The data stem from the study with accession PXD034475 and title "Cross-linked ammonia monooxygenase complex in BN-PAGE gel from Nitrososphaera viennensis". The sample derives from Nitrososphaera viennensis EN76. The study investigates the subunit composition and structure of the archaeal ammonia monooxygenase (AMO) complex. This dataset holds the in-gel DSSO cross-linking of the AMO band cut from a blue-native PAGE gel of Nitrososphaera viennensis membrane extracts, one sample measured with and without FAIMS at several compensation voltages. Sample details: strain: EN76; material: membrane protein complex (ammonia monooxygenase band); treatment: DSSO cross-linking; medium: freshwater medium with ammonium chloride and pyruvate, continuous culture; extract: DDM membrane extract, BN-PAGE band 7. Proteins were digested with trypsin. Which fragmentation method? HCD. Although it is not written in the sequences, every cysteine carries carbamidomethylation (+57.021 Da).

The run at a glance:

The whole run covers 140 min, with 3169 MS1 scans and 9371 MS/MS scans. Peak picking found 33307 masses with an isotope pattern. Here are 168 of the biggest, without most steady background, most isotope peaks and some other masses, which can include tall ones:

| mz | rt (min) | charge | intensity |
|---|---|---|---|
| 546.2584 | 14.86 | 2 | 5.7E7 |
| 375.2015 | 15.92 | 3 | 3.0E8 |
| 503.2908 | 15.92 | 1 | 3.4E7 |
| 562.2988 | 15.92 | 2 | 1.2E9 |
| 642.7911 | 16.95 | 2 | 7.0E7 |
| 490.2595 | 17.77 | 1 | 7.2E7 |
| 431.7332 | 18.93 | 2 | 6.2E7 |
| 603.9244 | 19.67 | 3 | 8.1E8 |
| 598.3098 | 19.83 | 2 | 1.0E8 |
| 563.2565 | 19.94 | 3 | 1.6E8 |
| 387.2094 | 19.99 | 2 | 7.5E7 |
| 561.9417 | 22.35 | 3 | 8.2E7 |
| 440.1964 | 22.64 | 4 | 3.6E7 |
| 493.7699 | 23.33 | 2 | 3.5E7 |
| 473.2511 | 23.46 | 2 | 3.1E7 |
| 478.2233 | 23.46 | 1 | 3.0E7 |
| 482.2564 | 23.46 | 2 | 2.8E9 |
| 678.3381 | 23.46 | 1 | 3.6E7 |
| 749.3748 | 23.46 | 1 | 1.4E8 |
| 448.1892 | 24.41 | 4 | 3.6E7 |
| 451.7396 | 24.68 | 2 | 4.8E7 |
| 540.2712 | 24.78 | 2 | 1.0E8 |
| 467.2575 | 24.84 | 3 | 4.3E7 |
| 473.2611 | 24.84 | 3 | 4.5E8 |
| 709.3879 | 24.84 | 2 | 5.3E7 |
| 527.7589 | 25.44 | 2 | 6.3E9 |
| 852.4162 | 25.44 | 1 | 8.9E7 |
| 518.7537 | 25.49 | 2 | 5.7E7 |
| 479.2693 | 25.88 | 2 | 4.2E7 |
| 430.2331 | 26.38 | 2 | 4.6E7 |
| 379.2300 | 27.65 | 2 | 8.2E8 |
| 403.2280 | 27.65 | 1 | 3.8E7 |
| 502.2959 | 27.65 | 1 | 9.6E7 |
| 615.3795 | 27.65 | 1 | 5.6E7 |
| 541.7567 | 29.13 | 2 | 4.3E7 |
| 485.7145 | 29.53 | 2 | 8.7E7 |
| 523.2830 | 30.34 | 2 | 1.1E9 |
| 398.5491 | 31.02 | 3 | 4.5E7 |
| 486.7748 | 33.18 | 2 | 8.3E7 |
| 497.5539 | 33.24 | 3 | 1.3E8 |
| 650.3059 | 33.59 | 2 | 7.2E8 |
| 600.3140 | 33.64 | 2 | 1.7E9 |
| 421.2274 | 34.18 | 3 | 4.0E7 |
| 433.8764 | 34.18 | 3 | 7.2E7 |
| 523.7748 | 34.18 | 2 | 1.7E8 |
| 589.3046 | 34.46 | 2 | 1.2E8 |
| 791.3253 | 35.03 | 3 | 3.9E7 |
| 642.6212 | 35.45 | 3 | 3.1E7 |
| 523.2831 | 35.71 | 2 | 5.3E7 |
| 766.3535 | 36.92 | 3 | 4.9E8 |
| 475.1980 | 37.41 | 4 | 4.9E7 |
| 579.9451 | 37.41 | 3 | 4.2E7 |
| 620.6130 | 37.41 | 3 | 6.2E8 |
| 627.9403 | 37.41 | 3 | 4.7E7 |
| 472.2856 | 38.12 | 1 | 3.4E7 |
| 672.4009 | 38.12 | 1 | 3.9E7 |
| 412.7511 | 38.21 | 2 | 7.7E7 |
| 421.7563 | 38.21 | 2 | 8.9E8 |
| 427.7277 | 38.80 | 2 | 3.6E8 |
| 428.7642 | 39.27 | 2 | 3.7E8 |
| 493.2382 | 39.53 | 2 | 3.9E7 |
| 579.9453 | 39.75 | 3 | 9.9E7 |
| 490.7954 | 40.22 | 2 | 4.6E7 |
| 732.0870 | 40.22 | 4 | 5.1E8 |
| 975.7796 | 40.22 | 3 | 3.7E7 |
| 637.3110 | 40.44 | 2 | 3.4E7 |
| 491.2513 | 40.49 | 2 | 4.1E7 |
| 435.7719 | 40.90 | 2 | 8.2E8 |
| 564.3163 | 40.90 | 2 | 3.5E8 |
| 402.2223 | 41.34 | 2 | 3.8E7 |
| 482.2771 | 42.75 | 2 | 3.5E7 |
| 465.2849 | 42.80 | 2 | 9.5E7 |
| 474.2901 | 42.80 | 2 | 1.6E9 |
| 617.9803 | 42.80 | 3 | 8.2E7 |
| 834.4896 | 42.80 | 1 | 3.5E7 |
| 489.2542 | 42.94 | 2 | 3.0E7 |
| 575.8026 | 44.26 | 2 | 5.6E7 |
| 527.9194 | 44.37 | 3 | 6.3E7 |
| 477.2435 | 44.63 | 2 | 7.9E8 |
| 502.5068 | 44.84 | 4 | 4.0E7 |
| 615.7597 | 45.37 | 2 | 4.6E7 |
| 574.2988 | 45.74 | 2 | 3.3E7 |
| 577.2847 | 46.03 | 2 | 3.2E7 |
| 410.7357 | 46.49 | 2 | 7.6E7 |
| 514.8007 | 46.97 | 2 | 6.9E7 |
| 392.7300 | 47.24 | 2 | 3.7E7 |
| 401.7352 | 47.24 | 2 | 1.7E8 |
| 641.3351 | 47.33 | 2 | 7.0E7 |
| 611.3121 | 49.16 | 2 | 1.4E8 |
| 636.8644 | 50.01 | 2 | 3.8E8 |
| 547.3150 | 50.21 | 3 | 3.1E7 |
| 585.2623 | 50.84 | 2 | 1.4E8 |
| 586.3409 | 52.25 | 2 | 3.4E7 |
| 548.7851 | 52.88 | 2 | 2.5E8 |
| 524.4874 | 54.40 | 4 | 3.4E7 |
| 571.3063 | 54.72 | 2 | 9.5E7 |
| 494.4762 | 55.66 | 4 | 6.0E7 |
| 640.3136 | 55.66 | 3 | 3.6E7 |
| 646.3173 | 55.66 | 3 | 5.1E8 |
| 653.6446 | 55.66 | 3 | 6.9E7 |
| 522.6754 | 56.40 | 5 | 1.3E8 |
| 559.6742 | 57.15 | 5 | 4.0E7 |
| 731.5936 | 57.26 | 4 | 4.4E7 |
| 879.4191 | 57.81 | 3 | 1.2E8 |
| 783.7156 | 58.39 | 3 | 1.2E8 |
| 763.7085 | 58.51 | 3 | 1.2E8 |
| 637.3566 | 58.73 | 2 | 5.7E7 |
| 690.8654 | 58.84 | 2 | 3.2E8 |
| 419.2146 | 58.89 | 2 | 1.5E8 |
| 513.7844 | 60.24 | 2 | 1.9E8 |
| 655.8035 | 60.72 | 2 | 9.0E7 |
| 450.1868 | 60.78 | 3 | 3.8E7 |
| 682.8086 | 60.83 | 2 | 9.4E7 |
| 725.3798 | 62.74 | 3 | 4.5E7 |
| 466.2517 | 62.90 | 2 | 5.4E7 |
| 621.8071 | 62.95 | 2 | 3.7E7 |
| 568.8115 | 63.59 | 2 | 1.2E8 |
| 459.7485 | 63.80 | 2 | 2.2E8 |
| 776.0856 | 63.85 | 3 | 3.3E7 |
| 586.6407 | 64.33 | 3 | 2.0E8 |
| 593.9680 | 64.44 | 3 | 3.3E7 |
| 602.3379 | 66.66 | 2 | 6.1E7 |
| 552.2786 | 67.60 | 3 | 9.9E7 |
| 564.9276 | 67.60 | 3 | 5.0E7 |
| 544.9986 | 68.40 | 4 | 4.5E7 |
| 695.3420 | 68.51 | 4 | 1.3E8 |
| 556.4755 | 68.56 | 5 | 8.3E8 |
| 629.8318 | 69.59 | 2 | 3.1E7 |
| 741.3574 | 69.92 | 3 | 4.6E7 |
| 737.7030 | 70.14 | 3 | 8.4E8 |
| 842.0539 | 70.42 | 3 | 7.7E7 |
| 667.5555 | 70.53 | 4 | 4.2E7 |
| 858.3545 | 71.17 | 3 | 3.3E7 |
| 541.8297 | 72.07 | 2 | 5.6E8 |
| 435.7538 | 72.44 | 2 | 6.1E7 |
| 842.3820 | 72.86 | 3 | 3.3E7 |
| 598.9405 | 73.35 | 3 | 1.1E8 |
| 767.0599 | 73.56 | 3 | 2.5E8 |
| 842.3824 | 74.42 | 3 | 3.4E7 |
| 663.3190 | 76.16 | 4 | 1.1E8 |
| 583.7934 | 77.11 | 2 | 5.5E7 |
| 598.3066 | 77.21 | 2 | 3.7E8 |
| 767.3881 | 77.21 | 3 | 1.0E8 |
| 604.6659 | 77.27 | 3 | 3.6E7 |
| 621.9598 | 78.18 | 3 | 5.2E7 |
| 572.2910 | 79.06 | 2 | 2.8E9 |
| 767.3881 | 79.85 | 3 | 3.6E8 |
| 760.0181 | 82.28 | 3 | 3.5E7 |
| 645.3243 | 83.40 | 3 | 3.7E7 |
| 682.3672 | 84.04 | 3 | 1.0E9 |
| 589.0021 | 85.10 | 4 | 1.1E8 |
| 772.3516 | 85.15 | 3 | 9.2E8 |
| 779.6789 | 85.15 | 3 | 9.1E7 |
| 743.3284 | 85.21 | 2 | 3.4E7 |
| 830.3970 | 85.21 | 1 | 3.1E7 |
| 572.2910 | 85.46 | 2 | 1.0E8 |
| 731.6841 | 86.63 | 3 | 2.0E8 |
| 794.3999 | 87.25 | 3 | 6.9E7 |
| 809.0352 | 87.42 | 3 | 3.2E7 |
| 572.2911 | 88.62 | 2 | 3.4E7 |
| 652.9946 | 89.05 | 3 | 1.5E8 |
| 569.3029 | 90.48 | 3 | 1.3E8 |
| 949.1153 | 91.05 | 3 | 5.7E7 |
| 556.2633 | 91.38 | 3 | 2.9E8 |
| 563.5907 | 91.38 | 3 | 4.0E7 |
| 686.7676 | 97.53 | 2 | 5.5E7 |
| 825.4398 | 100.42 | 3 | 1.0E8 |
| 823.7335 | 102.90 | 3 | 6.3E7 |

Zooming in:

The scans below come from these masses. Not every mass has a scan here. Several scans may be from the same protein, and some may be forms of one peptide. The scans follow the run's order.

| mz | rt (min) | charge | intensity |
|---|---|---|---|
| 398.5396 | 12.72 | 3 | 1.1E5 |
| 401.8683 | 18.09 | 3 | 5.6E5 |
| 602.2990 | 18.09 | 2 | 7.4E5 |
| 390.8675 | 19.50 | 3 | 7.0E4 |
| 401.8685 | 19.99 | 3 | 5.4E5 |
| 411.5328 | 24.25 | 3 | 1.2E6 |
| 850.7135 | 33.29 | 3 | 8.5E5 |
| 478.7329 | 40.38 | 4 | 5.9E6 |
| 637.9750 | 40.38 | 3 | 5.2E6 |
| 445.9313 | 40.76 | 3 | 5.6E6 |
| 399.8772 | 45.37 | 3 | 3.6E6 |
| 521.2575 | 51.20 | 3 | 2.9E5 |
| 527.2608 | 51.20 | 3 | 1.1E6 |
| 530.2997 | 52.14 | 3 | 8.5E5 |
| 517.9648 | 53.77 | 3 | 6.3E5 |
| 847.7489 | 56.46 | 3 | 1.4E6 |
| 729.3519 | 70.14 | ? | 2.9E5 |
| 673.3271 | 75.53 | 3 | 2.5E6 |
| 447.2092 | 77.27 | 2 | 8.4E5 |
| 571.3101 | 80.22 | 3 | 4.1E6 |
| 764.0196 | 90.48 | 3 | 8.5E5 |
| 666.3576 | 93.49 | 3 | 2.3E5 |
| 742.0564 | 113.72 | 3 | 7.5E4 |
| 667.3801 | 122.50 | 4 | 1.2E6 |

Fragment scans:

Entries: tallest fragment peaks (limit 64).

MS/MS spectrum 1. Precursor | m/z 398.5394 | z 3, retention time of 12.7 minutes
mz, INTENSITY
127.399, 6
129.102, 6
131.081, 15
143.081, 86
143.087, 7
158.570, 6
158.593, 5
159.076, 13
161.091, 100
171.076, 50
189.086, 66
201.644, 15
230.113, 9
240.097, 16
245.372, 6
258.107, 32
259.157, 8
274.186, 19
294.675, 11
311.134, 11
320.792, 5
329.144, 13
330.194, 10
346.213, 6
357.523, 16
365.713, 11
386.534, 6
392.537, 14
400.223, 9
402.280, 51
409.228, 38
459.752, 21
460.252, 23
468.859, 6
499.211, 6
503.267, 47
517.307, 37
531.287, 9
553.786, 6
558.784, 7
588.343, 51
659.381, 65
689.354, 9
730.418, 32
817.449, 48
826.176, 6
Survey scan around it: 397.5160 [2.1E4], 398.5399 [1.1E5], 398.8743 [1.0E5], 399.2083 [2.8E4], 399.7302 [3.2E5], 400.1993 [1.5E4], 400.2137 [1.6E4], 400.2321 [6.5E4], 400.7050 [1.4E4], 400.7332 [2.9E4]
Call: STSTSAAADVRK
Probability: 99%
Other candidates: none in contention
Protein: Uncharacterized protein (NVIE_027040, A0A060HVB6)
What each peak is: y3 402.280, y3^2 201.644, y4 517.307, y4^2 259.157, y5 588.343, y5^2 294.675, y6 659.381, y6^2 330.194, y7 730.418, y7^2 365.713, y8 817.449, y8^2 409.228, y9^2 459.752, y10^2 503.267, y11^2 553.786, b2 189.086, y1-H2O 129.102, y8-H2O^2 400.223, b2-H2O 171.076, b3-H2O 258.107, a2 161.091, precursor-H2O^3 392.537, internal-SA-CO 131.081, internal-AA 143.081, internal-SA 159.076, internal-SAA 230.113, internal-AAAD 329.144, y9^2 M+1 460.252

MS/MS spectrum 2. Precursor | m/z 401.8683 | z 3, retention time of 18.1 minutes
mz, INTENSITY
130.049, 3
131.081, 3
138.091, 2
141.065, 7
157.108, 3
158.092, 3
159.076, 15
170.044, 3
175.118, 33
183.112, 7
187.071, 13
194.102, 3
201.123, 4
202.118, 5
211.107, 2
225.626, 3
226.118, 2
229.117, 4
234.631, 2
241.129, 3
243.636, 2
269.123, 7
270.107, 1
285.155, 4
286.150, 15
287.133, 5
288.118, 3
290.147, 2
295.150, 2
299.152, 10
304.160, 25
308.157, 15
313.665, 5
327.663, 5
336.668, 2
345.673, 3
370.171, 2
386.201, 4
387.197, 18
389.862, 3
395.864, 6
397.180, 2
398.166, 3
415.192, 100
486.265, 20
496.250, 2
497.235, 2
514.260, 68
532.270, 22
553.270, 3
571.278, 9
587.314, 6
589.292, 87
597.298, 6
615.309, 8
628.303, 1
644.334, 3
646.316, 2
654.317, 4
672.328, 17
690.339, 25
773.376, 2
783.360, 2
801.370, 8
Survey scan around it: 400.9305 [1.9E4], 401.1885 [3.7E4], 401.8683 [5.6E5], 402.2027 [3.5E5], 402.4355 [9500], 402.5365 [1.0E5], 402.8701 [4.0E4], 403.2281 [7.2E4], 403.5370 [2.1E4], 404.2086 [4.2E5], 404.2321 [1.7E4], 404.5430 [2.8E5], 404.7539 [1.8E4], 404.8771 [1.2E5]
Call: REEVTGEVER
Probability: 99%
Other candidates: none in contention
Protein: AAA family ATPase, CDC48 subfamily protein (cdc48-6, A0A060HU21)
What each peak is: y1 175.118, y2 304.160, y3^2 202.118, y4 532.270, y5 589.292, y5^2 295.150, y6 690.339, y6^2 345.673, b2 286.150, b3 415.192, b4 514.260, b5 615.309, b5^2 308.157, b6 672.328, b6^2 336.668, b7 801.370, y1-H2O 157.108, y1-NH3 158.092, y2-NH3 287.133, y3-NH3 386.201, y5-H2O 571.278, b2-NH3 269.123, b3-H2O 397.180, b3-NH3 398.166, b4-H2O 496.250, b4-NH3 497.235, b5-H2O 597.298, b5-H2O^2 299.152, b6-H2O 654.317, b6-H2O^2 327.663, b7-H2O 783.360, a3 387.197, a4 486.265, a5 587.314, a6 644.334, a7 773.376, precursor-H2O^3 395.864, internal-TG-CO 131.081, internal-TG-H2O 141.065, internal-TG 159.076, internal-VT-H2O 183.112, internal-GE 187.071, internal-VT 201.123, internal-EV-H2O 211.107, internal-EV 229.117, internal-TGE-H2O 270.107, internal-TGE 288.118

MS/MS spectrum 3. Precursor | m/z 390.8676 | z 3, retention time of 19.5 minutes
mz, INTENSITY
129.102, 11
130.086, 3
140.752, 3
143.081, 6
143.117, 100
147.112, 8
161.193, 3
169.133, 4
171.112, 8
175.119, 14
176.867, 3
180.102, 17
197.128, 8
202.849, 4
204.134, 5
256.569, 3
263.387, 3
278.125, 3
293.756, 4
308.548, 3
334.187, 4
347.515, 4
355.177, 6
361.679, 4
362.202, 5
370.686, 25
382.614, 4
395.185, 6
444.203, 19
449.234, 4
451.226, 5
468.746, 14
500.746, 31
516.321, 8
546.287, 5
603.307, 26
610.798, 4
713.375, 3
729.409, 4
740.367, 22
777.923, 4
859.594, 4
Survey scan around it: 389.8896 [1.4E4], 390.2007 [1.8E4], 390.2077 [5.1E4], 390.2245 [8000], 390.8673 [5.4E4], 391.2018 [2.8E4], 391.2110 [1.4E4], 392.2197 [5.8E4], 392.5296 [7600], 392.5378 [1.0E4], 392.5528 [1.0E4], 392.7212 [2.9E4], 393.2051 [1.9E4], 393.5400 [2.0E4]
Call: GILM(ox)HGPSGTGK
Probability: 99%
Other candidates: none in contention
Protein: AAA family ATPase, CDC48 subfamily protein (cdc48-6, A0A060HU21)
What each peak is: y1 147.112, y2 204.134, y4 362.202, y5 449.234, y6 546.287, y7 603.307, y8 740.367, y8^2 370.686, y9^2 444.203, y10^2 500.746, b2 171.112, y1-H2O 129.102, y1-NH3 130.086, y10-CH4SO^2 468.746, a2 143.117

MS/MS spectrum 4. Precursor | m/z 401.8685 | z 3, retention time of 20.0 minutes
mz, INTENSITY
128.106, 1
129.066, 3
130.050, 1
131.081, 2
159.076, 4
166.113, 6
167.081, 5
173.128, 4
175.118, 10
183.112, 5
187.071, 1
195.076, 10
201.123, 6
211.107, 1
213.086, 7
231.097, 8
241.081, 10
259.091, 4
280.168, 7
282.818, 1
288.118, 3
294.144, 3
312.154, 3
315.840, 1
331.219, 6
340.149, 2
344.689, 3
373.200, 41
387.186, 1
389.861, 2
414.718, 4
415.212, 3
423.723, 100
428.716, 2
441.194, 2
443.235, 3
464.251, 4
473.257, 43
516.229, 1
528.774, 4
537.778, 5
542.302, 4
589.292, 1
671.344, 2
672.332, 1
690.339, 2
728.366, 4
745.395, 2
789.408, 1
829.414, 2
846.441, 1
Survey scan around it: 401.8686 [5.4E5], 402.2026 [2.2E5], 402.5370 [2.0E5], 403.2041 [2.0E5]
Call: EEVTGEVERR
Probability: 99%
Other candidates: none in contention
Protein: AAA family ATPase, CDC48 subfamily protein (cdc48-6, A0A060HU21)
What each peak is: y1 175.118, y2 331.219, y2^2 166.113, y4^2 280.168, y5^2 344.689, y6 745.395, y6^2 373.200, y7 846.441, y7^2 423.723, y7^3 282.818, y8^2 473.257, y8^3 315.840, y9^2 537.778, b2 259.091, b5 516.229, y3-NH3 443.235, y4-NH3 542.302, y5-NH3 671.344, y6-NH3 728.366, y7-NH3 829.414, y7-H2O^2 414.718, y7-NH3^2 415.212, y8-H2O^2 464.251, y9-H2O^2 528.774, b2-H2O 241.081, b3-H2O 340.149, b4-H2O 441.194, a2 231.097, internal-TG-CO 131.081, internal-TG 159.076, internal-VT-CO 173.128, internal-VT-H2O 183.112, internal-GE 187.071, internal-VT 201.123, internal-TGE 288.118, internal-EVTG 387.186

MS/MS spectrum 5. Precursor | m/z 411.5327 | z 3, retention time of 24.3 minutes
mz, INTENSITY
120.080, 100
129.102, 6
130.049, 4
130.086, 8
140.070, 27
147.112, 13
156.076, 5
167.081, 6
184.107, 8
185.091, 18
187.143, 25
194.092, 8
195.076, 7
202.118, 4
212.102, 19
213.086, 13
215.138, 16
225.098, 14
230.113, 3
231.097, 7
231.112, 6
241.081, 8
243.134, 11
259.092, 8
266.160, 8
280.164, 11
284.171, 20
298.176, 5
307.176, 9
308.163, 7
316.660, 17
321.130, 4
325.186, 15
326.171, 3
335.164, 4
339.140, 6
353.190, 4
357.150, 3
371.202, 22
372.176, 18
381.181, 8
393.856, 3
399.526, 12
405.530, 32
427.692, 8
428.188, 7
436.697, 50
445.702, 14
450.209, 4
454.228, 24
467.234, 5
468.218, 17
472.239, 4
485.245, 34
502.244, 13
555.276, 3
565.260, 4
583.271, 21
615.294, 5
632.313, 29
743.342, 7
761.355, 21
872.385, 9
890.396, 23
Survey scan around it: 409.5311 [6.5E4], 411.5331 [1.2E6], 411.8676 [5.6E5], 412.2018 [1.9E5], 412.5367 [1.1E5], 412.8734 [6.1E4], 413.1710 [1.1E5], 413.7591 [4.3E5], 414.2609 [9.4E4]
Call: QTIEEFNSHK
Probability: 99%
Other candidates: none in contention
Protein: Putative anaerobic ribonucleoside-triphosphate reductase (NVIE_020280, A0A060HM85)
What each peak is: y1 147.112, y2 284.171, y3 371.202, y4 485.245, y5 632.313, y5^2 316.660, y6 761.355, y6^2 381.181, y7 890.396, y7^2 445.702, y8^2 502.244, y8^3 335.164, b2 230.113, b4 472.239, y1-H2O 129.102, y1-NH3 130.086, y2-H2O 266.160, y3-H2O 353.190, y4-H2O 467.234, y4-NH3 468.218, y6-H2O 743.342, y6-H2O^2 372.176, y7-H2O 872.385, y7-H2O^2 436.697, b2-H2O 212.102, b2-NH3 213.086, b3-H2O 325.186, b3-NH3 326.171, b4-H2O 454.228, b5-H2O 583.271, a2 202.118, precursor-H2O^3 405.530, internal-TI-CO 187.143, internal-TI 215.138, internal-SH 225.098, internal-EE-CO 231.097, internal-EE-H2O 241.081, internal-IE 243.134, internal-EE 259.092, internal-NSH-H2O 321.130, internal-NSH 339.140, imm F 120.080

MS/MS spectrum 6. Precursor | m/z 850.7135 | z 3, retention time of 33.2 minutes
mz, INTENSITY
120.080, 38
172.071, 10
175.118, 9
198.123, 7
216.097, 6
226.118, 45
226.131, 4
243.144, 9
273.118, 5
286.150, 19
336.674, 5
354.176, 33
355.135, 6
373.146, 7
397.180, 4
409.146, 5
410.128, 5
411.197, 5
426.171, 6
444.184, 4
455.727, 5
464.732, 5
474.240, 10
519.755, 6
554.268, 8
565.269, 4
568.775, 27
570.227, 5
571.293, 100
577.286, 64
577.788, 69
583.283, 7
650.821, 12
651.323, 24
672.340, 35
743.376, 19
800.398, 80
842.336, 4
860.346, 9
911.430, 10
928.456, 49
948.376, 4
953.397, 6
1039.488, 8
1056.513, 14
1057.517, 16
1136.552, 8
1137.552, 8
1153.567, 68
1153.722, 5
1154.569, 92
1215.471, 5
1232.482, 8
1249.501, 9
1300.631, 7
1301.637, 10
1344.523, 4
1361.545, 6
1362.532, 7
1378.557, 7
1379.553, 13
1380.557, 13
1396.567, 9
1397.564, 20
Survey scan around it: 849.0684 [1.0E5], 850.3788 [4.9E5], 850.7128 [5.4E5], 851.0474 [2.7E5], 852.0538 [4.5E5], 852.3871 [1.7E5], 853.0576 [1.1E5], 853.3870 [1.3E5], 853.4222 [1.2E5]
Call: GNNSAGSSGQSSSQFPQQGATPGGGQR selected as M+1
Probability: 99%
Other candidates: none in contention
Protein: Uncharacterized protein (NVIE_027040, A0A060HVB6)
What each peak is: y1 175.118, y5 474.240, y6 571.293, y6^2 286.150, y7 672.340, y7^2 336.674, y8 743.376, y9 800.398, y10 928.456, y10^2 464.732, y11 1056.513, y12 1153.567, y12^2 577.286, y13 1300.631, y13^2 650.821, b2 172.071, b4 373.146, b5 444.184, b10 860.346, b14 1249.501, b15 1396.567, y6-NH3 554.268, y10-NH3 911.430, y10-H2O^2 455.727, y11-NH3 1039.488, y11-H2O^2 519.755, y12-NH3^2 568.775, b4-H2O 355.135, b5-H2O 426.171, b7-H2O 570.227, b10-H2O 842.336, b14-NH3 1232.482, b15-H2O 1378.557, b15-NH3 1379.553, internal-PQ-CO 198.123, internal-QS 216.097, internal-PQ 226.118, internal-NSA 273.118, internal-PQQ 354.176, internal-PGGGQ 397.180, internal-PQQG 411.197, internal-PQQGAT 583.283, imm F 120.080, y12^2 M+1 577.788, y13^2 M+1 651.323, y11 M+1 1057.517, y12 M+1 1154.569, y13 M+1 1301.637, b15-NH3 M+1 1380.557, b15 M+1 1397.564

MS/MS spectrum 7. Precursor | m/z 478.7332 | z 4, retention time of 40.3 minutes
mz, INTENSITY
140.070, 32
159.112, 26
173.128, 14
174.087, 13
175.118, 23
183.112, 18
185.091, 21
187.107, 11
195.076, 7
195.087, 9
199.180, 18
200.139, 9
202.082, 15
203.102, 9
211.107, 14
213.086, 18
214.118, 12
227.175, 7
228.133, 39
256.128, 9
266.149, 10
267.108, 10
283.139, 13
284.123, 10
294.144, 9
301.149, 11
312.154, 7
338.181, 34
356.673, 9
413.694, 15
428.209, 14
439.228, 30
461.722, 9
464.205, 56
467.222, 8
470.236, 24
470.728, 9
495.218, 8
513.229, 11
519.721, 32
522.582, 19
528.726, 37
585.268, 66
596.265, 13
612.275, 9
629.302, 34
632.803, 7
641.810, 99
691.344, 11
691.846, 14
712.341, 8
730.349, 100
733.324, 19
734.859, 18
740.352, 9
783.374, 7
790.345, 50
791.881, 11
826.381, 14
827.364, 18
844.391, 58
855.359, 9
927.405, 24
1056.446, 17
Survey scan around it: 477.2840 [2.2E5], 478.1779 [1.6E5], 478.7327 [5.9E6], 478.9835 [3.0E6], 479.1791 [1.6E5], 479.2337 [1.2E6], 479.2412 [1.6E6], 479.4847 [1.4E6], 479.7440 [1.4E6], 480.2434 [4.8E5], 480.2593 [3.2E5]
Call: ETVNSVLIEHGHEEYR
Probability: 99%
Other candidates: none in contention
Protein: Putative anaerobic ribonucleoside-triphosphate reductase (NVIE_020280, A0A060HM85)
What each peak is: y1 175.118, y2 338.181, y3 467.222, y4 596.265, y5 733.324, y6 790.345, y7 927.405, y7^2 464.205, y8 1056.446, y8^2 528.726, y9^2 585.268, y10^2 641.810, y10^3 428.209, y11^2 691.344, y12^2 734.859, y13^2 791.881, y8-H2O^2 519.721, y10-H2O^2 632.803, y13-NH3^2 783.374, b2-H2O 213.086, b3-H2O 312.154, b5-H2O 513.229, a2 203.102, internal-SV-CO 159.112, internal-NS-CO 174.087, internal-SV 187.107, internal-HG 195.087, internal-LI-CO 199.180, internal-NS 202.082, internal-VN 214.118, internal-LI 227.175, internal-EH 267.108, internal-VNS-H2O 283.139, internal-VNS 301.149, y11^2 M+1 691.846

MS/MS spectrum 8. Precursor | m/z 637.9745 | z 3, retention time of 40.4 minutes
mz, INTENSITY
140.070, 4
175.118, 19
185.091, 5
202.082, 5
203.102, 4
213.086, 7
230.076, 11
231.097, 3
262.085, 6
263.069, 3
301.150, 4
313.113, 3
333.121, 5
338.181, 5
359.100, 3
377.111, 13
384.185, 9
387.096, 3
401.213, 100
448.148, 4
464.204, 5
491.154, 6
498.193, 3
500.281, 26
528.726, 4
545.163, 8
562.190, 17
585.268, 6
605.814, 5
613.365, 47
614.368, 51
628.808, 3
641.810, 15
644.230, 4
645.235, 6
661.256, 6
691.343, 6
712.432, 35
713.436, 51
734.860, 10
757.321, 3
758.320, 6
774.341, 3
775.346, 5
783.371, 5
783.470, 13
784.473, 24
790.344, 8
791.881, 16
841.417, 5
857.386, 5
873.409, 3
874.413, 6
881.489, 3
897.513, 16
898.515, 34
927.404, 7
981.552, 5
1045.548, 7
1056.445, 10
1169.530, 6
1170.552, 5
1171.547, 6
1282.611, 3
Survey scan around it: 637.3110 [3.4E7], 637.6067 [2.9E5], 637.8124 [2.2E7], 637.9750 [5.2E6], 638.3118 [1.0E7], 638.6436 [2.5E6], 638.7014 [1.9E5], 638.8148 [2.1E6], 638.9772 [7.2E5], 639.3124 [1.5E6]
The same neutral mass as scan 7, in a different charge state and at about the same time. Shared peaks include that scan's y7^2, y8, y8^2, y9^2, y10^2, y11^2, y12^2 and y13^2.
Call: ETVNSVLIEHGHEEYR
Probability: 99%
Other candidates: none in contention
Protein: Putative anaerobic ribonucleoside-triphosphate reductase (NVIE_020280, A0A060HM85)
What each peak is: y1 175.118, y2 338.181, y6 790.344, y7 927.404, y7^2 464.204, y8 1056.445, y8^2 528.726, y9 1169.530, y9^2 585.268, y10 1282.611, y10^2 641.810, y11^2 691.343, y12^2 734.860, y13^2 791.881, y14^2 841.417, b2 231.097, y13-NH3^2 783.371, b2-H2O 213.086, a2 203.102

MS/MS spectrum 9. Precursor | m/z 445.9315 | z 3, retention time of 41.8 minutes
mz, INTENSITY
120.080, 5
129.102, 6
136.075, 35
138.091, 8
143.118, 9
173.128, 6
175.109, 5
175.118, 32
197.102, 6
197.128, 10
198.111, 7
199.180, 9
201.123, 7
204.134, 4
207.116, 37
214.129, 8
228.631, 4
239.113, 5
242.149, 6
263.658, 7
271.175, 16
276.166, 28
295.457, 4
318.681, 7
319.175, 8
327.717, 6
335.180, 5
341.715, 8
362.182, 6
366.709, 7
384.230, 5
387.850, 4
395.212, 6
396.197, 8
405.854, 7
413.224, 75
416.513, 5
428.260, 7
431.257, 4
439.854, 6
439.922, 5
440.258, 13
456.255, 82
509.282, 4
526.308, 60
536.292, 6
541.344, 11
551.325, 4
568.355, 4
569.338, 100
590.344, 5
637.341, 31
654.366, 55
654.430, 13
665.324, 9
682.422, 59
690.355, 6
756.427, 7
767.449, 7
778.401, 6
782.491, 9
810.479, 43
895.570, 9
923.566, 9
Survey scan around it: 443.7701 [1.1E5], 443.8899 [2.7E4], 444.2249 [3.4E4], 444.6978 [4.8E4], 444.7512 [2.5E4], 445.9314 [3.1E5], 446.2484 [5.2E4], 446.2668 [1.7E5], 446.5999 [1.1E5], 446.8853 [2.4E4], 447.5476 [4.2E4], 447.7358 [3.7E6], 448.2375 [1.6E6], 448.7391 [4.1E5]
Call: GRLEILQIHTR
Probability: 99%
Other candidates: none in contention
Protein: AAA family ATPase, CDC48 subfamily protein (cdc48-6, A0A060HU21)
What each peak is: y1 175.118, y2 276.166, y3 413.224, y3^2 207.116, y4 526.308, y4^2 263.658, y5 654.366, y6 767.449, y6^2 384.230, b2 214.129, b4 456.255, b4^2 228.631, b5 569.338, b6 682.422, b6^2 341.715, b7 810.479, b8 923.566, y3-H2O 395.212, y3-NH3 396.197, y3-H2O^2 198.111, y4-NH3 509.282, y5-NH3 637.341, y5-H2O^2 318.681, y5-NH3^2 319.175, b2-NH3 197.102, b5-H2O 551.325, a4 428.260, a5 541.344, a6 654.430, a7 782.491, a8 895.570, precursor-NH3^3 440.258, internal-HT 239.113, internal-LQ 242.149

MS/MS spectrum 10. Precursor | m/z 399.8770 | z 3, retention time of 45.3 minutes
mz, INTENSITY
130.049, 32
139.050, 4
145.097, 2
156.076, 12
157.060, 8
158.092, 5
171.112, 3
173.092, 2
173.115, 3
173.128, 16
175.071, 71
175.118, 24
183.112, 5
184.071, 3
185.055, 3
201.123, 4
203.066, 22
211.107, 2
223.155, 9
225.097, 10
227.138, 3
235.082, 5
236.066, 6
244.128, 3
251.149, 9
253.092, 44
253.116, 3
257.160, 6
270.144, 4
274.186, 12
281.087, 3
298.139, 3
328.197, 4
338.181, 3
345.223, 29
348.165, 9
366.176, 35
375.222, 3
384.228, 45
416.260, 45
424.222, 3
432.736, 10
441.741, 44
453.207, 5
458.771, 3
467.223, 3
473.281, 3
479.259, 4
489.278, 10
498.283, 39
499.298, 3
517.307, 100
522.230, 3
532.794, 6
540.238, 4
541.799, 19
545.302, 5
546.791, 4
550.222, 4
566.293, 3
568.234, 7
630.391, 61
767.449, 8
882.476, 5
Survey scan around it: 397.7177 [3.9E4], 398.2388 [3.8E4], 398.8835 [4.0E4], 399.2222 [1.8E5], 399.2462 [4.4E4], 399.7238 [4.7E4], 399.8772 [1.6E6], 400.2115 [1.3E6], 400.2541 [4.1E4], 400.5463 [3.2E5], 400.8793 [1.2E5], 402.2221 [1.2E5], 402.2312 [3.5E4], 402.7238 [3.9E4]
Call: DSLDHITAAVR
Probability: 99%
Other candidates: none in contention
Protein: Putative anaerobic ribonucleoside-triphosphate reductase (NVIE_020280, A0A060HM85)
What each peak is: y1 175.118, y2 274.186, y3 345.223, y3^2 173.115, y4 416.260, y5 517.307, y6 630.391, y7 767.449, y7^2 384.228, y8 882.476, y8^2 441.741, y9^2 498.283, y10^2 541.799, b2 203.066, b5 568.234, y1-NH3 158.092, y2-NH3 257.160, y3-NH3 328.197, y5-H2O 499.298, y7-H2O^2 375.222, y8-H2O^2 432.736, y9-H2O^2 489.278, y10-H2O^2 532.794, b2-H2O 185.055, b3-H2O 298.139, b5-H2O 550.222, a2 175.071, a5 540.238, internal-TA-CO 145.097, internal-AV 171.112, internal-TA 173.092, internal-SL-CO 173.128, internal-SL-H2O 183.112, internal-SL 201.123, internal-HI-CO 223.155, internal-DH-CO 225.097, internal-TAA 244.128, internal-HI 251.149, internal-DH 253.092, internal-LDH 366.176, internal-SLDH 453.207, internal-DHIT 467.223, internal-LDHI 479.259

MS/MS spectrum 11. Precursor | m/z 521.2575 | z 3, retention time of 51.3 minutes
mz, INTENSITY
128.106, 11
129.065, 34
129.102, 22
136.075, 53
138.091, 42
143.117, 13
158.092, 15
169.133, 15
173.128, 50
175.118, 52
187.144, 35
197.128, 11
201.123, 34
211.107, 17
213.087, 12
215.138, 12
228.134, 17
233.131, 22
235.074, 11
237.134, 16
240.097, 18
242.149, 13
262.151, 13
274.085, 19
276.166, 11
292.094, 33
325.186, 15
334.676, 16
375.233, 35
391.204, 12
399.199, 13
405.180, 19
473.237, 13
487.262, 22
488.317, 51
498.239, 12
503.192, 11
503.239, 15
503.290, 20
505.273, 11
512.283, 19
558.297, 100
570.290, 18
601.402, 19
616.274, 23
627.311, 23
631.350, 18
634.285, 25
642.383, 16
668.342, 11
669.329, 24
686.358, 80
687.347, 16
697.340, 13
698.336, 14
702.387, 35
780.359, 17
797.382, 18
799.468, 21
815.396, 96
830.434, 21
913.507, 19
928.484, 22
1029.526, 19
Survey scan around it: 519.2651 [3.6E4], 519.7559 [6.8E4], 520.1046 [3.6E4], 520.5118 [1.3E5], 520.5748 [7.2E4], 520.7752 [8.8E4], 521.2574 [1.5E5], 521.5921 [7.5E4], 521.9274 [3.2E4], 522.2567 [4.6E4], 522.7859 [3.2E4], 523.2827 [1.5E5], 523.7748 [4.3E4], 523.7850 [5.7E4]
Call: GSM(ox)IQTIEQAT(-h2o)QTR
Probability: 80%
Other candidates: none in contention
Protein: Exosome complex RNA-binding protein (ecr, A0A060HLZ5), if the peptide is right
What each peak is: y1 175.118, y2 276.166, y4 487.262, y5 558.297, y6 686.358, y7 815.396, y8 928.484, y9 1029.526, b3 292.094, b4 405.180, b6 634.285, y1-NH3 158.092, y6-H2O 668.342, y6-NH3 669.329, y6-H2O^2 334.676, y7-H2O 797.382, y7-H2O^2 399.199, y10-H2O^2 570.290, b3-H2O 274.085, b6-H2O 616.274, internal-TI-CO 187.144, internal-TI-H2O 197.128, internal-TI 215.138, internal-SM(ox) 235.074, internal-IQ 242.149

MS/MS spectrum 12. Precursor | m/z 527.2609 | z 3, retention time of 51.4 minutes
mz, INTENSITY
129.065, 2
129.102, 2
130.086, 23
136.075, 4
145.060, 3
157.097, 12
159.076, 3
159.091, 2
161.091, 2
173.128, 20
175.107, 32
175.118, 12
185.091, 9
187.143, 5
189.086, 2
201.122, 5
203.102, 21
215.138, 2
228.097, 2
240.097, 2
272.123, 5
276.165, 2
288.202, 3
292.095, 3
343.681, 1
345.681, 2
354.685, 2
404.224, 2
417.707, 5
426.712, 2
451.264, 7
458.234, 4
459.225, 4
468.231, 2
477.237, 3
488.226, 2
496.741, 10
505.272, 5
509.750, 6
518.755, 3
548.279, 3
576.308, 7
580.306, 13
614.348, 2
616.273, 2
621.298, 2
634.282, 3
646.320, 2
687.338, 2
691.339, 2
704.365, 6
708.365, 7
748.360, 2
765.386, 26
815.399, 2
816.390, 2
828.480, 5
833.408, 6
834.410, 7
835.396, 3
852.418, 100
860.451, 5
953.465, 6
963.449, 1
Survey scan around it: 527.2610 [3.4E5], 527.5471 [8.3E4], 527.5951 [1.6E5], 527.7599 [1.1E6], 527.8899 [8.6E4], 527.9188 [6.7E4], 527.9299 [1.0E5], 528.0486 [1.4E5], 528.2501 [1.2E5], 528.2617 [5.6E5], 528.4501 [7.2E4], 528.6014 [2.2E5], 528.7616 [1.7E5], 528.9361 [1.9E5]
Call: GSM(ox)IQTIEQATQTR
Probability: 90%
Other candidates: none in contention
Protein: Exosome complex RNA-binding protein (ecr, A0A060HLZ5)
What each peak is: y1 175.118, y2 276.165, y3 404.224, y4 505.272, y5 576.308, y6 704.365, y7 833.408, b2 145.060, b3 292.095, b6 634.282, y6-NH3 687.338, y6-H2O^2 343.681, y7-H2O 815.399, b3-CH4SO 228.097, b6-H2O 616.273, y7 M+1 834.410

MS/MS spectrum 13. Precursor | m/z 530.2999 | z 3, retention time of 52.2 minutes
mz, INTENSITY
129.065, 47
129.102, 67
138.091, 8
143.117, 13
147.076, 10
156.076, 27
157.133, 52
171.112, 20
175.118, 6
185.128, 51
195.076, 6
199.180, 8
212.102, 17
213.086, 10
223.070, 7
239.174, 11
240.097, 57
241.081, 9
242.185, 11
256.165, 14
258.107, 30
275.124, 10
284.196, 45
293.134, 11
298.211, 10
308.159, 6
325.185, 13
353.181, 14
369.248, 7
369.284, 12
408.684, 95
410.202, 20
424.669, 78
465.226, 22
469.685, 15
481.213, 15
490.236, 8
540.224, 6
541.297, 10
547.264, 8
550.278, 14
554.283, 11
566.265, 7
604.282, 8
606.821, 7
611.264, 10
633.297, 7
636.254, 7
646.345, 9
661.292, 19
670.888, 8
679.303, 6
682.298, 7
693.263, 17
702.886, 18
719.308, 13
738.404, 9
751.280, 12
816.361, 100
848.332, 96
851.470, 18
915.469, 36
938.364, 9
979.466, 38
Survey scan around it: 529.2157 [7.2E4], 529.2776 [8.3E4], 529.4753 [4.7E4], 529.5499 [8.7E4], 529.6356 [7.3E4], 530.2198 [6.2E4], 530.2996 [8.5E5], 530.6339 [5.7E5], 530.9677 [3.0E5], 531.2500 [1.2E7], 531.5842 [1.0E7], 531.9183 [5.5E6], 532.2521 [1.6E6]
Call: LALAIKPSLAAM(ox)AM(ox)R
Probability: 99%
Other candidates: none in contention
Protein: Putative anaerobic ribonucleoside-triphosphate reductase (NVIE_020280, A0A060HM85)
What each peak is: y1 175.118, y4 540.224, y5 611.264, y6 682.298, y9 979.466, y9^2 490.236, y10^2 554.283, y12^2 646.345, y13^2 702.886, y14^2 738.404, b2 185.128, b3 298.211, b4 369.248, y5-CH4SO 547.264, y9-CH4SO 915.469, y13-CH4SO^2 670.888, a2 157.133

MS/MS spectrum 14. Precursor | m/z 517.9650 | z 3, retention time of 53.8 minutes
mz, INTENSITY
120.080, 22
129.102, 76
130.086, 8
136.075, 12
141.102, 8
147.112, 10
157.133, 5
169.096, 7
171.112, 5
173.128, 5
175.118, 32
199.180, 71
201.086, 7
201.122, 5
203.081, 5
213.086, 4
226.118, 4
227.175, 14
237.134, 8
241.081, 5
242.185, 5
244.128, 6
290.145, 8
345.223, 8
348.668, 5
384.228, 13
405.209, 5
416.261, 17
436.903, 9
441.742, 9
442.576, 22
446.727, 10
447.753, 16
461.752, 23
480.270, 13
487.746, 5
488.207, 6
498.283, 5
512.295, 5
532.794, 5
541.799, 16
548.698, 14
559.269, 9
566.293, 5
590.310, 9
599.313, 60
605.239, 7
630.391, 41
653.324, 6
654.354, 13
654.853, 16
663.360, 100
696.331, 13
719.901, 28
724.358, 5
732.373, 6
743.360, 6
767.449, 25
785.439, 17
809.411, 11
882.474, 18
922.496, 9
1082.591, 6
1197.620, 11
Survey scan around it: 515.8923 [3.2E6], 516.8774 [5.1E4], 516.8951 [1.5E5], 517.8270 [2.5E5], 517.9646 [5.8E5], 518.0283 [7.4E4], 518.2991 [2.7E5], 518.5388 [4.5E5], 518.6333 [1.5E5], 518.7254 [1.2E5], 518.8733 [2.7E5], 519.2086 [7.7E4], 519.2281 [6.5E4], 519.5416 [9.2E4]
Against scan 10, this peptide measures about 354.26 Da heavier. Shared peaks include scan 10's y4, y6, y7, y7^2, y8, y8^2, y9^2 and y10^2. Shifted by that mass: scan 10's b5 to 922.496 (b8 here).
Call: LLKDSLDHITAAVR
Probability: 99%
Other candidates: none in contention
Protein: Putative anaerobic ribonucleoside-triphosphate reductase (NVIE_020280, A0A060HM85)
What each peak is: y1 175.118, y3 345.223, y4 416.261, y6 630.391, y7 767.449, y7^2 384.228, y8 882.474, y8^2 441.742, y9^2 498.283, y10 1082.591, y10^2 541.799, y11 1197.620, y11^2 599.313, y12^2 663.360, y12^3 442.576, y13^2 719.901, y13^3 480.270, b2 227.175, b7 785.439, b8 922.496, b8^2 461.752, y10-H2O^2 532.794, y11-H2O^2 590.310, y12-H2O^2 654.354, a2 199.180, internal-AV 171.112, internal-SL-CO 173.128, internal-SL 201.122, internal-LK 242.185, internal-KD 244.128, y12-H2O^2 M+1 654.853

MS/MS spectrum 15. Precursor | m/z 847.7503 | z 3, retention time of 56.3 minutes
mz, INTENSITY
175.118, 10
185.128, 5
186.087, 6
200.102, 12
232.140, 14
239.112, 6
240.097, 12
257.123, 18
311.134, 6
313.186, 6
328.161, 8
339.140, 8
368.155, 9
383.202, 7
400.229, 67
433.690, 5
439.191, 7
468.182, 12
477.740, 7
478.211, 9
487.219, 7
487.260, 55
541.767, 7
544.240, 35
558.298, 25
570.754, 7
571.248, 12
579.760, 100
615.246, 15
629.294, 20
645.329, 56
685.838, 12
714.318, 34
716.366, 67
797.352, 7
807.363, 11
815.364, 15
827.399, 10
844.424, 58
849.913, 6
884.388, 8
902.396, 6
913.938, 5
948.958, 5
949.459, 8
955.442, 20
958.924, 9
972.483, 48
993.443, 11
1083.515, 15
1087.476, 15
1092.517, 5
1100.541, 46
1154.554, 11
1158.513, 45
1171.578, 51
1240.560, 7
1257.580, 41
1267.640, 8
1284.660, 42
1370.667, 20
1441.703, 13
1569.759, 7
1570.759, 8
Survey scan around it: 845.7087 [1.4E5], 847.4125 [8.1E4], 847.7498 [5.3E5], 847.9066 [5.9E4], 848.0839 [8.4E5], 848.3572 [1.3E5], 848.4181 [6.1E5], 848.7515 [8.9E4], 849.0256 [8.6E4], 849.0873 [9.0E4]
Call: NSHEFVTSANAVLAQQQASASPAGR
Probability: 99%
Other candidates: none in contention
Protein: Uncharacterized protein (NVIE_027040, A0A060HVB6)
What each peak is: y1 175.118, y2 232.140, y4 400.229, y5 487.260, y6 558.298, y7 645.329, y8 716.366, y9 844.424, y10 972.483, y11 1100.541, y12 1171.578, y13 1284.660, b3 339.140, b4 468.182, b5 615.246, b6 714.318, b7 815.364, b8 902.396, b9^2 487.219, b10 1087.476, b10^2 544.240, b11 1158.513, b11^2 579.760, b12 1257.580, b12^2 629.294, b13 1370.667, b13^2 685.838, b14 1441.703, b15 1569.759, b18^2 948.958, y4-NH3 383.202, y9-NH3 827.399, y10-H2O^2 477.740, y11-NH3 1083.515, y11-H2O^2 541.767, y12-NH3 1154.554, y13-NH3 1267.640, b7-H2O 797.352, b8-H2O 884.388, b9-H2O^2 478.211, b11-H2O^2 570.754, b11-NH3^2 571.248, b12-NH3 1240.560, internal-LA 185.128, internal-AN 186.087, internal-AQ 200.102, internal-QQ 257.123, internal-LAQ 313.186, internal-AQQ 328.161, b18^2 M+1 949.459, b15 M+1 1570.759

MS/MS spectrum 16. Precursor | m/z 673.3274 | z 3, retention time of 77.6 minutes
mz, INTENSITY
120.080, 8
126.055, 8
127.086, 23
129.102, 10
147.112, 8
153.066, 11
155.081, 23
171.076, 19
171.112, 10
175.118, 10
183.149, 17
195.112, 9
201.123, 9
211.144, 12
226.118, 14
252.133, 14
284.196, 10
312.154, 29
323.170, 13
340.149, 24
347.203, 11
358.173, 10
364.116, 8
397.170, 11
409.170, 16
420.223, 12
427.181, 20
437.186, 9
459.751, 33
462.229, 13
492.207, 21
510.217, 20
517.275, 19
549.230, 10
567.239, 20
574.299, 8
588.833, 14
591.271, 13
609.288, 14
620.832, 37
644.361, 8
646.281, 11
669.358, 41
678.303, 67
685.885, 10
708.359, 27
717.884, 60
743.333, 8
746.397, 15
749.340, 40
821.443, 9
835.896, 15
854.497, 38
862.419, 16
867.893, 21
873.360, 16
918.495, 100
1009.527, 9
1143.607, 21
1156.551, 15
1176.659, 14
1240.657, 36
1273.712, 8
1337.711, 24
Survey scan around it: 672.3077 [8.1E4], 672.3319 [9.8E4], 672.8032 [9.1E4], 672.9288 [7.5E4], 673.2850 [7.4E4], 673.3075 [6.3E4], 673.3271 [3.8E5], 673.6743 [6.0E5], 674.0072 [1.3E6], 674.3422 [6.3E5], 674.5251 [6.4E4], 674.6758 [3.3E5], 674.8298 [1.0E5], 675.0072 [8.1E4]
Call: LGLPPSDISEM(ox)LASEDATR
Probability: 99%
Other candidates: none in contention
Protein: Putative anaerobic ribonucleoside-triphosphate reductase (NVIE_020280, A0A060HM85)
What each peak is: y1 175.118, y3 347.203, y4 462.229, y5 591.271, y6 678.303, y7 749.340, y8 862.419, y16^2 867.893, b2 171.112, b3 284.196, b11 1156.551, y16-CH4SO^2 835.896

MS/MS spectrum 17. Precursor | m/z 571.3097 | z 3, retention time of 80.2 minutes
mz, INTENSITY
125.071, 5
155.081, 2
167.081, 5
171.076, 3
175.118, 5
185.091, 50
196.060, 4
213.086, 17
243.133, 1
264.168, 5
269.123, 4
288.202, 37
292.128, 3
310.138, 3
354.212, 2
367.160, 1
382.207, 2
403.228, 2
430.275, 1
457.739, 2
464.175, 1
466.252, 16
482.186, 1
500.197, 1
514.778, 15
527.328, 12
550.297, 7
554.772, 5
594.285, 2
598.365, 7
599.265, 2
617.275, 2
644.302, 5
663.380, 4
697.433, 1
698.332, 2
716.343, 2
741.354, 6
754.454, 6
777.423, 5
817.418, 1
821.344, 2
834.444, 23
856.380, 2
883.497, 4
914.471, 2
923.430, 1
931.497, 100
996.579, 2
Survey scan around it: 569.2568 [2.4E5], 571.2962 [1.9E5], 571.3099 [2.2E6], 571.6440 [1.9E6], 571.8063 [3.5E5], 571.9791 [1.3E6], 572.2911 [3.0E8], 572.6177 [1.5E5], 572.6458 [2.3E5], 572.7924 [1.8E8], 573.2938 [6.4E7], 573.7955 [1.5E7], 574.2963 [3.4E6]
Call: EASTEVVLEGVAPALAR
Probability: 90%
Other candidates: none in contention
Protein: Putative anaerobic ribonucleoside-triphosphate reductase (NVIE_020280, A0A060HM85)
What each peak is: y1 175.118, y4 430.275, y5 527.328, y5^2 264.168, y6 598.365, y7 697.433, y8 754.454, y9 883.497, y10 996.579, b6 617.275, b7 716.343, b5-H2O 500.197, b6-H2O 599.265, b7-H2O 698.332

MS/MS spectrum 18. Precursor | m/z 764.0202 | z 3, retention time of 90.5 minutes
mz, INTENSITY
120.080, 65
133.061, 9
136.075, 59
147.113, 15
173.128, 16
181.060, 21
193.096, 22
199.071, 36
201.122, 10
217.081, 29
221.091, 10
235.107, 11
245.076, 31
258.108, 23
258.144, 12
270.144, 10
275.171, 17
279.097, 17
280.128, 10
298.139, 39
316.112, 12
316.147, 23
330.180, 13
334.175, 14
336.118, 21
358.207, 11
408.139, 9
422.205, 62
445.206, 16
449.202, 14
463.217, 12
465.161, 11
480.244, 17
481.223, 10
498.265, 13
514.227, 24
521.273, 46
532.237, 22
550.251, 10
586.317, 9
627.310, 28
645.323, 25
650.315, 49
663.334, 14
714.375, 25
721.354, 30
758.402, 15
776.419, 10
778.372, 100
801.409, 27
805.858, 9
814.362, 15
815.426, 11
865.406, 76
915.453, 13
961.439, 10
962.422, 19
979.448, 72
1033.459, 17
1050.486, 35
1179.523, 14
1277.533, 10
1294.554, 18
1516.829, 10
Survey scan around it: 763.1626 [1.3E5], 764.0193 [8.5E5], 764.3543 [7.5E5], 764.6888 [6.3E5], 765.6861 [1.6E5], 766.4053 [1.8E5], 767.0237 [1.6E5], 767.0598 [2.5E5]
Call: ESVFSILGYDEANSGAEVM(ox)QK
Probability: 99%
Other candidates: none in contention
Protein: Putative anaerobic ribonucleoside-triphosphate reductase (NVIE_020280, A0A060HM85)
What each peak is: y1 147.113, y2 275.171, y3 422.205, y4 521.273, y5 650.315, y6 721.354, y7 778.372, y8 865.406, y9 979.448, y10 1050.486, y11 1179.523, y12 1294.554, y15^2 814.362, b2 217.081, b3 316.147, b4 463.217, b5 550.251, b6 663.334, b7 776.419, y2-NH3 258.144, y3-CH4SO 358.207, y5-CH4SO 586.317, y7-CH4SO 714.375, y8-CH4SO 801.409, y9-CH4SO 915.453, y9-H2O 961.439, y9-NH3 962.422, y9-H2O^2 481.223, y10-NH3 1033.459, y12-NH3 1277.533, y15-NH3^2 805.858, b2-H2O 199.071, b3-H2O 298.139, b4-H2O 445.206, b5-H2O 532.237, b6-H2O 645.323, b7-H2O 758.402, b8-H2O 815.426, internal-SI-CO 173.128, internal-GY-CO 193.096, internal-SI 201.122, internal-GY 221.091, internal-FS 235.107, internal-DE 245.076, internal-GAE 258.108, internal-YD 279.097, internal-DEA 316.112, internal-SVF 334.175, internal-GYD 336.118, internal-YDE 408.139, internal-LGYD 449.202, internal-GYDE 465.161, imm F 120.080, imm Y 136.075

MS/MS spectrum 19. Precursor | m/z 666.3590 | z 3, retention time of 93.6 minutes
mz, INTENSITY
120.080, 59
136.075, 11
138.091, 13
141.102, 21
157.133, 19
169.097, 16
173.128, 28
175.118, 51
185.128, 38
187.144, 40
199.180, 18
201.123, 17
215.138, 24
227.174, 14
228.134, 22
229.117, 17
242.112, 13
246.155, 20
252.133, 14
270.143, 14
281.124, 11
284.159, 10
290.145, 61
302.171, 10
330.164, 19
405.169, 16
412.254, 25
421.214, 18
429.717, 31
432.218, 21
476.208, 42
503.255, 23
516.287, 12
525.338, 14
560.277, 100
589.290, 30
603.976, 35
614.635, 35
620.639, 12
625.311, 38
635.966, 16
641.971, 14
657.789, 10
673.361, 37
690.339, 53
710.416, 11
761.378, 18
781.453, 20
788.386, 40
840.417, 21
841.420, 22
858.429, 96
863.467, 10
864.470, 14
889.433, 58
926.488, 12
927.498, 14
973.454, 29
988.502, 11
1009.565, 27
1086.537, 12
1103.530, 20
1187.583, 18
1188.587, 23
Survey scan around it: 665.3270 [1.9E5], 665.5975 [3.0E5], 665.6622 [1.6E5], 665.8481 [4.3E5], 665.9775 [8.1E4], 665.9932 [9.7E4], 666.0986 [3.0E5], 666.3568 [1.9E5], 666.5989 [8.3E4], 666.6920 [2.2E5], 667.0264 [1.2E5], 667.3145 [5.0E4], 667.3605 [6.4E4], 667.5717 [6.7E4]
Call: ILNGGLAAALDVTDLGAGEAR
Probability: 99%
Other candidates: none in contention
Protein: Putative anaerobic ribonucleoside-triphosphate reductase (NVIE_020280, A0A060HM85)
What each peak is: y1 175.118, y2 246.155, y4 432.218, y5 503.255, y5^2 252.133, y6 560.277, y7 673.361, y8 788.386, y9 889.433, y10 988.502, y11 1103.530, b2 227.174, b8 710.416, b9 781.453, b11 1009.565, a2 199.180, internal-GGL 228.134, internal-TDL 330.164
Probable second peptide in the scan: IAINLGSSSTVGATSITLDPATIADDR, 4+, precursor 665.60. Ions: b2 185.128, y2 290.145, y3 405.169, b4 412.254, y4 476.208, b5 525.338, y5 589.290, y6 690.339, y7 761.378, y8 858.429, y9 973.454, y10 1086.537, y11 1187.583

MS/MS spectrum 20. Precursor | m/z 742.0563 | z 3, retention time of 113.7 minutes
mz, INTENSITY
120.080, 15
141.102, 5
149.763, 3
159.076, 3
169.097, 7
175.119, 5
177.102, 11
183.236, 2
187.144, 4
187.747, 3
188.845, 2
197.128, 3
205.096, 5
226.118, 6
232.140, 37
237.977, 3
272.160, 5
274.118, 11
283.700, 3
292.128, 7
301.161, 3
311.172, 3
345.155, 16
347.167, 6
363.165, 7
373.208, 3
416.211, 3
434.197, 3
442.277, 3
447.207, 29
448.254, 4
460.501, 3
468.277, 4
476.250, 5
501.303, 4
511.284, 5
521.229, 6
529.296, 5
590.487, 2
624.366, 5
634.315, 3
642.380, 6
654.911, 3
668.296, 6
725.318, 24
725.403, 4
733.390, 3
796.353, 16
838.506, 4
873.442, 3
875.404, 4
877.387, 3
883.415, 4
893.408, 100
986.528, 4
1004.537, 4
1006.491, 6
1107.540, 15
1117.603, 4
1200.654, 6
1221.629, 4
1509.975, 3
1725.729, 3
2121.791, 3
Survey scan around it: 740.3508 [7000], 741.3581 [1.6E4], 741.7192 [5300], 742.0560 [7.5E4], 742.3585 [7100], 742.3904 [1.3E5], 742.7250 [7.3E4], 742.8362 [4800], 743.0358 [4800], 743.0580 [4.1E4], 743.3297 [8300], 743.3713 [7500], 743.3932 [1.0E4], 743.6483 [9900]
Call: GFSAITGVTGLLTLPAGFSSN(deam)GR
Probability: 99%
Other candidates: none in contention
Protein: Uncharacterized protein (NVIE_027040, A0A060HVB6)
What each peak is: y1 175.119, y2 232.140, y3 347.167, y4 434.197, y5 521.229, y6 668.296, y7 725.318, y8 796.353, y9 893.408, y9^2 447.207, y10 1006.491, y11 1107.540, b2 205.096, b3 292.128, b4 363.165, b5 476.250, b7 634.315, b8 733.390, b11 1004.537, y9-H2O 875.404, b3-H2O 274.118, b4-H2O 345.155, b10-H2O 873.442, b11-H2O 986.528, b13-H2O 1200.654, a2 177.102, a5 448.254, internal-PA-CO 141.102, internal-SA 159.076, internal-PA 169.097, internal-PAG 226.118, internal-SAI 272.160, internal-SAIT 373.208, imm F 120.080

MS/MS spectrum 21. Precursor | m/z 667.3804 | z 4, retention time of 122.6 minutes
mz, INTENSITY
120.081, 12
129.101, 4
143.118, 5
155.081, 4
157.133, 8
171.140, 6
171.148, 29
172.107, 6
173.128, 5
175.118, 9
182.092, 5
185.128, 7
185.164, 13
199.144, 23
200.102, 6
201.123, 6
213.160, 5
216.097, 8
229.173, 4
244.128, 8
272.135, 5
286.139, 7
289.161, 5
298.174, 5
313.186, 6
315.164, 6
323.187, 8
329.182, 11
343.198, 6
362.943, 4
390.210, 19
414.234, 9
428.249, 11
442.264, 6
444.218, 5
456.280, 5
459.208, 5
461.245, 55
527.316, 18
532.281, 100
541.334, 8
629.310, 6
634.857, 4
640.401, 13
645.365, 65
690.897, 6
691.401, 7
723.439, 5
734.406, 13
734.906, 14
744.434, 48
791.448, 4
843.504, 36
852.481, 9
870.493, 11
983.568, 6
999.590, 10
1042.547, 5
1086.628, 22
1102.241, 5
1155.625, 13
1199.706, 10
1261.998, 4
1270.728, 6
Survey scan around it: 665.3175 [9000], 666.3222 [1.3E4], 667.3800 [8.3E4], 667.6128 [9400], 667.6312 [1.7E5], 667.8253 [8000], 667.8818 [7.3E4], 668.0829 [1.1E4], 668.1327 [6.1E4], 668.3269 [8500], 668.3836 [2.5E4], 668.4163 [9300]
Call: VVSQLLTELDGIQALSGVVVIAATNR
Probability: 99%
Other candidates: none in contention
Protein: AAA family ATPase, CDC48 subfamily protein (cdc48-6, A0A060HU21)
What each peak is: y1 175.118, y2 289.161, y3 390.210, y4 461.245, y5 532.281, y6 645.365, y6^2 323.187, y7 744.434, y8 843.504, y10 999.590, y11 1086.628, y12 1199.706, b2 199.144, b4 414.234, b5 527.316, b6 640.401, b8 870.493, b9 983.568, b11 1155.625, y2-NH3 272.135, y4-NH3 444.218, y14-H2O^2 690.897, b7-H2O 723.439, b8-H2O 852.481, a2 171.148, internal-AL-CO 157.133, internal-QA-CO 172.107, internal-LS-CO 173.128, internal-AL 185.128, internal-VI-CO 185.164, internal-QA 200.102, internal-LS 201.123, internal-VI 213.160, internal-SQ 216.097, internal-SGV 244.128, internal-LDG 286.139, internal-IQA 313.186, internal-VSQ 315.164, internal-SQL 329.182, internal-SGVV 343.198, internal-VSQL 428.249, internal-SQLL 442.264, internal-QLLT 456.280, internal-TELD 459.208, y14-H2O^2 M+1 691.401

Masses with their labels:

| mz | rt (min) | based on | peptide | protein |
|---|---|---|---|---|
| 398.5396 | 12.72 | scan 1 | STSTSAAADVRK | Uncharacterized protein (A0A060HVB6) |
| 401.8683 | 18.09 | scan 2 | REEVTGEVER | cdc48-6 |
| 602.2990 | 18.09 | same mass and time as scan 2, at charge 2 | REEVTGEVER | cdc48-6 |
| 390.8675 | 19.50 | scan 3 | GILM(ox)HGPSGTGK | cdc48-6 |
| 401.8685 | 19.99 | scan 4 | EEVTGEVERR | cdc48-6 |
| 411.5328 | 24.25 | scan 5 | QTIEEFNSHK | Putative anaerobic ribonucleoside-triphosphate reductase (A0A060HM85) |
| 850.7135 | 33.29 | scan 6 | GNNSAGSSGQSSSQFPQQGATPGGGQR selected as M+1 | Uncharacterized protein (A0A060HVB6) |
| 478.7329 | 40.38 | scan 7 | ETVNSVLIEHGHEEYR | Putative anaerobic ribonucleoside-triphosphate reductase (A0A060HM85) |
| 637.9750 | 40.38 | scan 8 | ETVNSVLIEHGHEEYR | Putative anaerobic ribonucleoside-triphosphate reductase (A0A060HM85) |
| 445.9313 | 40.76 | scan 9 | GRLEILQIHTR | cdc48-6 |
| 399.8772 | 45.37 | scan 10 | DSLDHITAAVR | Putative anaerobic ribonucleoside-triphosphate reductase (A0A060HM85) |
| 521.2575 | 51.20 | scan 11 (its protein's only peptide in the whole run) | GSM(ox)IQTIEQAT(-h2o)QTR (uncertain) | ecr, if the peptide is right (rests on one peptide) |
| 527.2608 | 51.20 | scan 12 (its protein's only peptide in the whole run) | GSM(ox)IQTIEQATQTR | ecr (rests on one peptide) |
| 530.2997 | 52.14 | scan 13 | LALAIKPSLAAM(ox)AM(ox)R | Putative anaerobic ribonucleoside-triphosphate reductase (A0A060HM85) |
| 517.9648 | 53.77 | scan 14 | LLKDSLDHITAAVR | Putative anaerobic ribonucleoside-triphosphate reductase (A0A060HM85) |
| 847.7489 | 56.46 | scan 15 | NSHEFVTSANAVLAQQQASASPAGR | Uncharacterized protein (A0A060HVB6) |
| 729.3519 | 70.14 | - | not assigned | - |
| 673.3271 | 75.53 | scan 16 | LGLPPSDISEM(ox)LASEDATR | Putative anaerobic ribonucleoside-triphosphate reductase (A0A060HM85) |
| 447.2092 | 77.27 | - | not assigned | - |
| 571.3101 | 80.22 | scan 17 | EASTEVVLEGVAPALAR | Putative anaerobic ribonucleoside-triphosphate reductase (A0A060HM85) |
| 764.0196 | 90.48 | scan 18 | ESVFSILGYDEANSGAEVM(ox)QK | Putative anaerobic ribonucleoside-triphosphate reductase (A0A060HM85) |
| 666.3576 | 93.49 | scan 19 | ILNGGLAAALDVTDLGAGEAR | Putative anaerobic ribonucleoside-triphosphate reductase (A0A060HM85) |
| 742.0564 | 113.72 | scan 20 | GFSAITGVTGLLTLPAGFSSN(deam)GR | Uncharacterized protein (A0A060HVB6) |
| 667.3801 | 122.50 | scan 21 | VVSQLLTELDGIQALSGVVVIAATNR | cdc48-6 |

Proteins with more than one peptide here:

- Scans 1, 6, 15 and 20: 4 peptides of Uncharacterized protein (NVIE_027040, A0A060HVB6). These scans cover residues 71-82, 101-123, 490-516 and 571-595 of its 669 residues.
- Scans 2, 3, 4, 9 and 21: 5 peptides of AAA family ATPase, CDC48 subfamily protein (cdc48-6, A0A060HU21). These scans cover residues 286-296, 349-359, 486-497 and 571-596 of its 722 residues.
- Scans 5, 7, 8, 10, 13, 14, 16, 17, 18 and 19: 9 peptides of Putative anaerobic ribonucleoside-triphosphate reductase (NVIE_020280, A0A060HM85). These scans cover residues 130-139, 181-196, 202-220, 319-335, 410-423, 486-500, 539-559 and 641-661 of its 711 residues.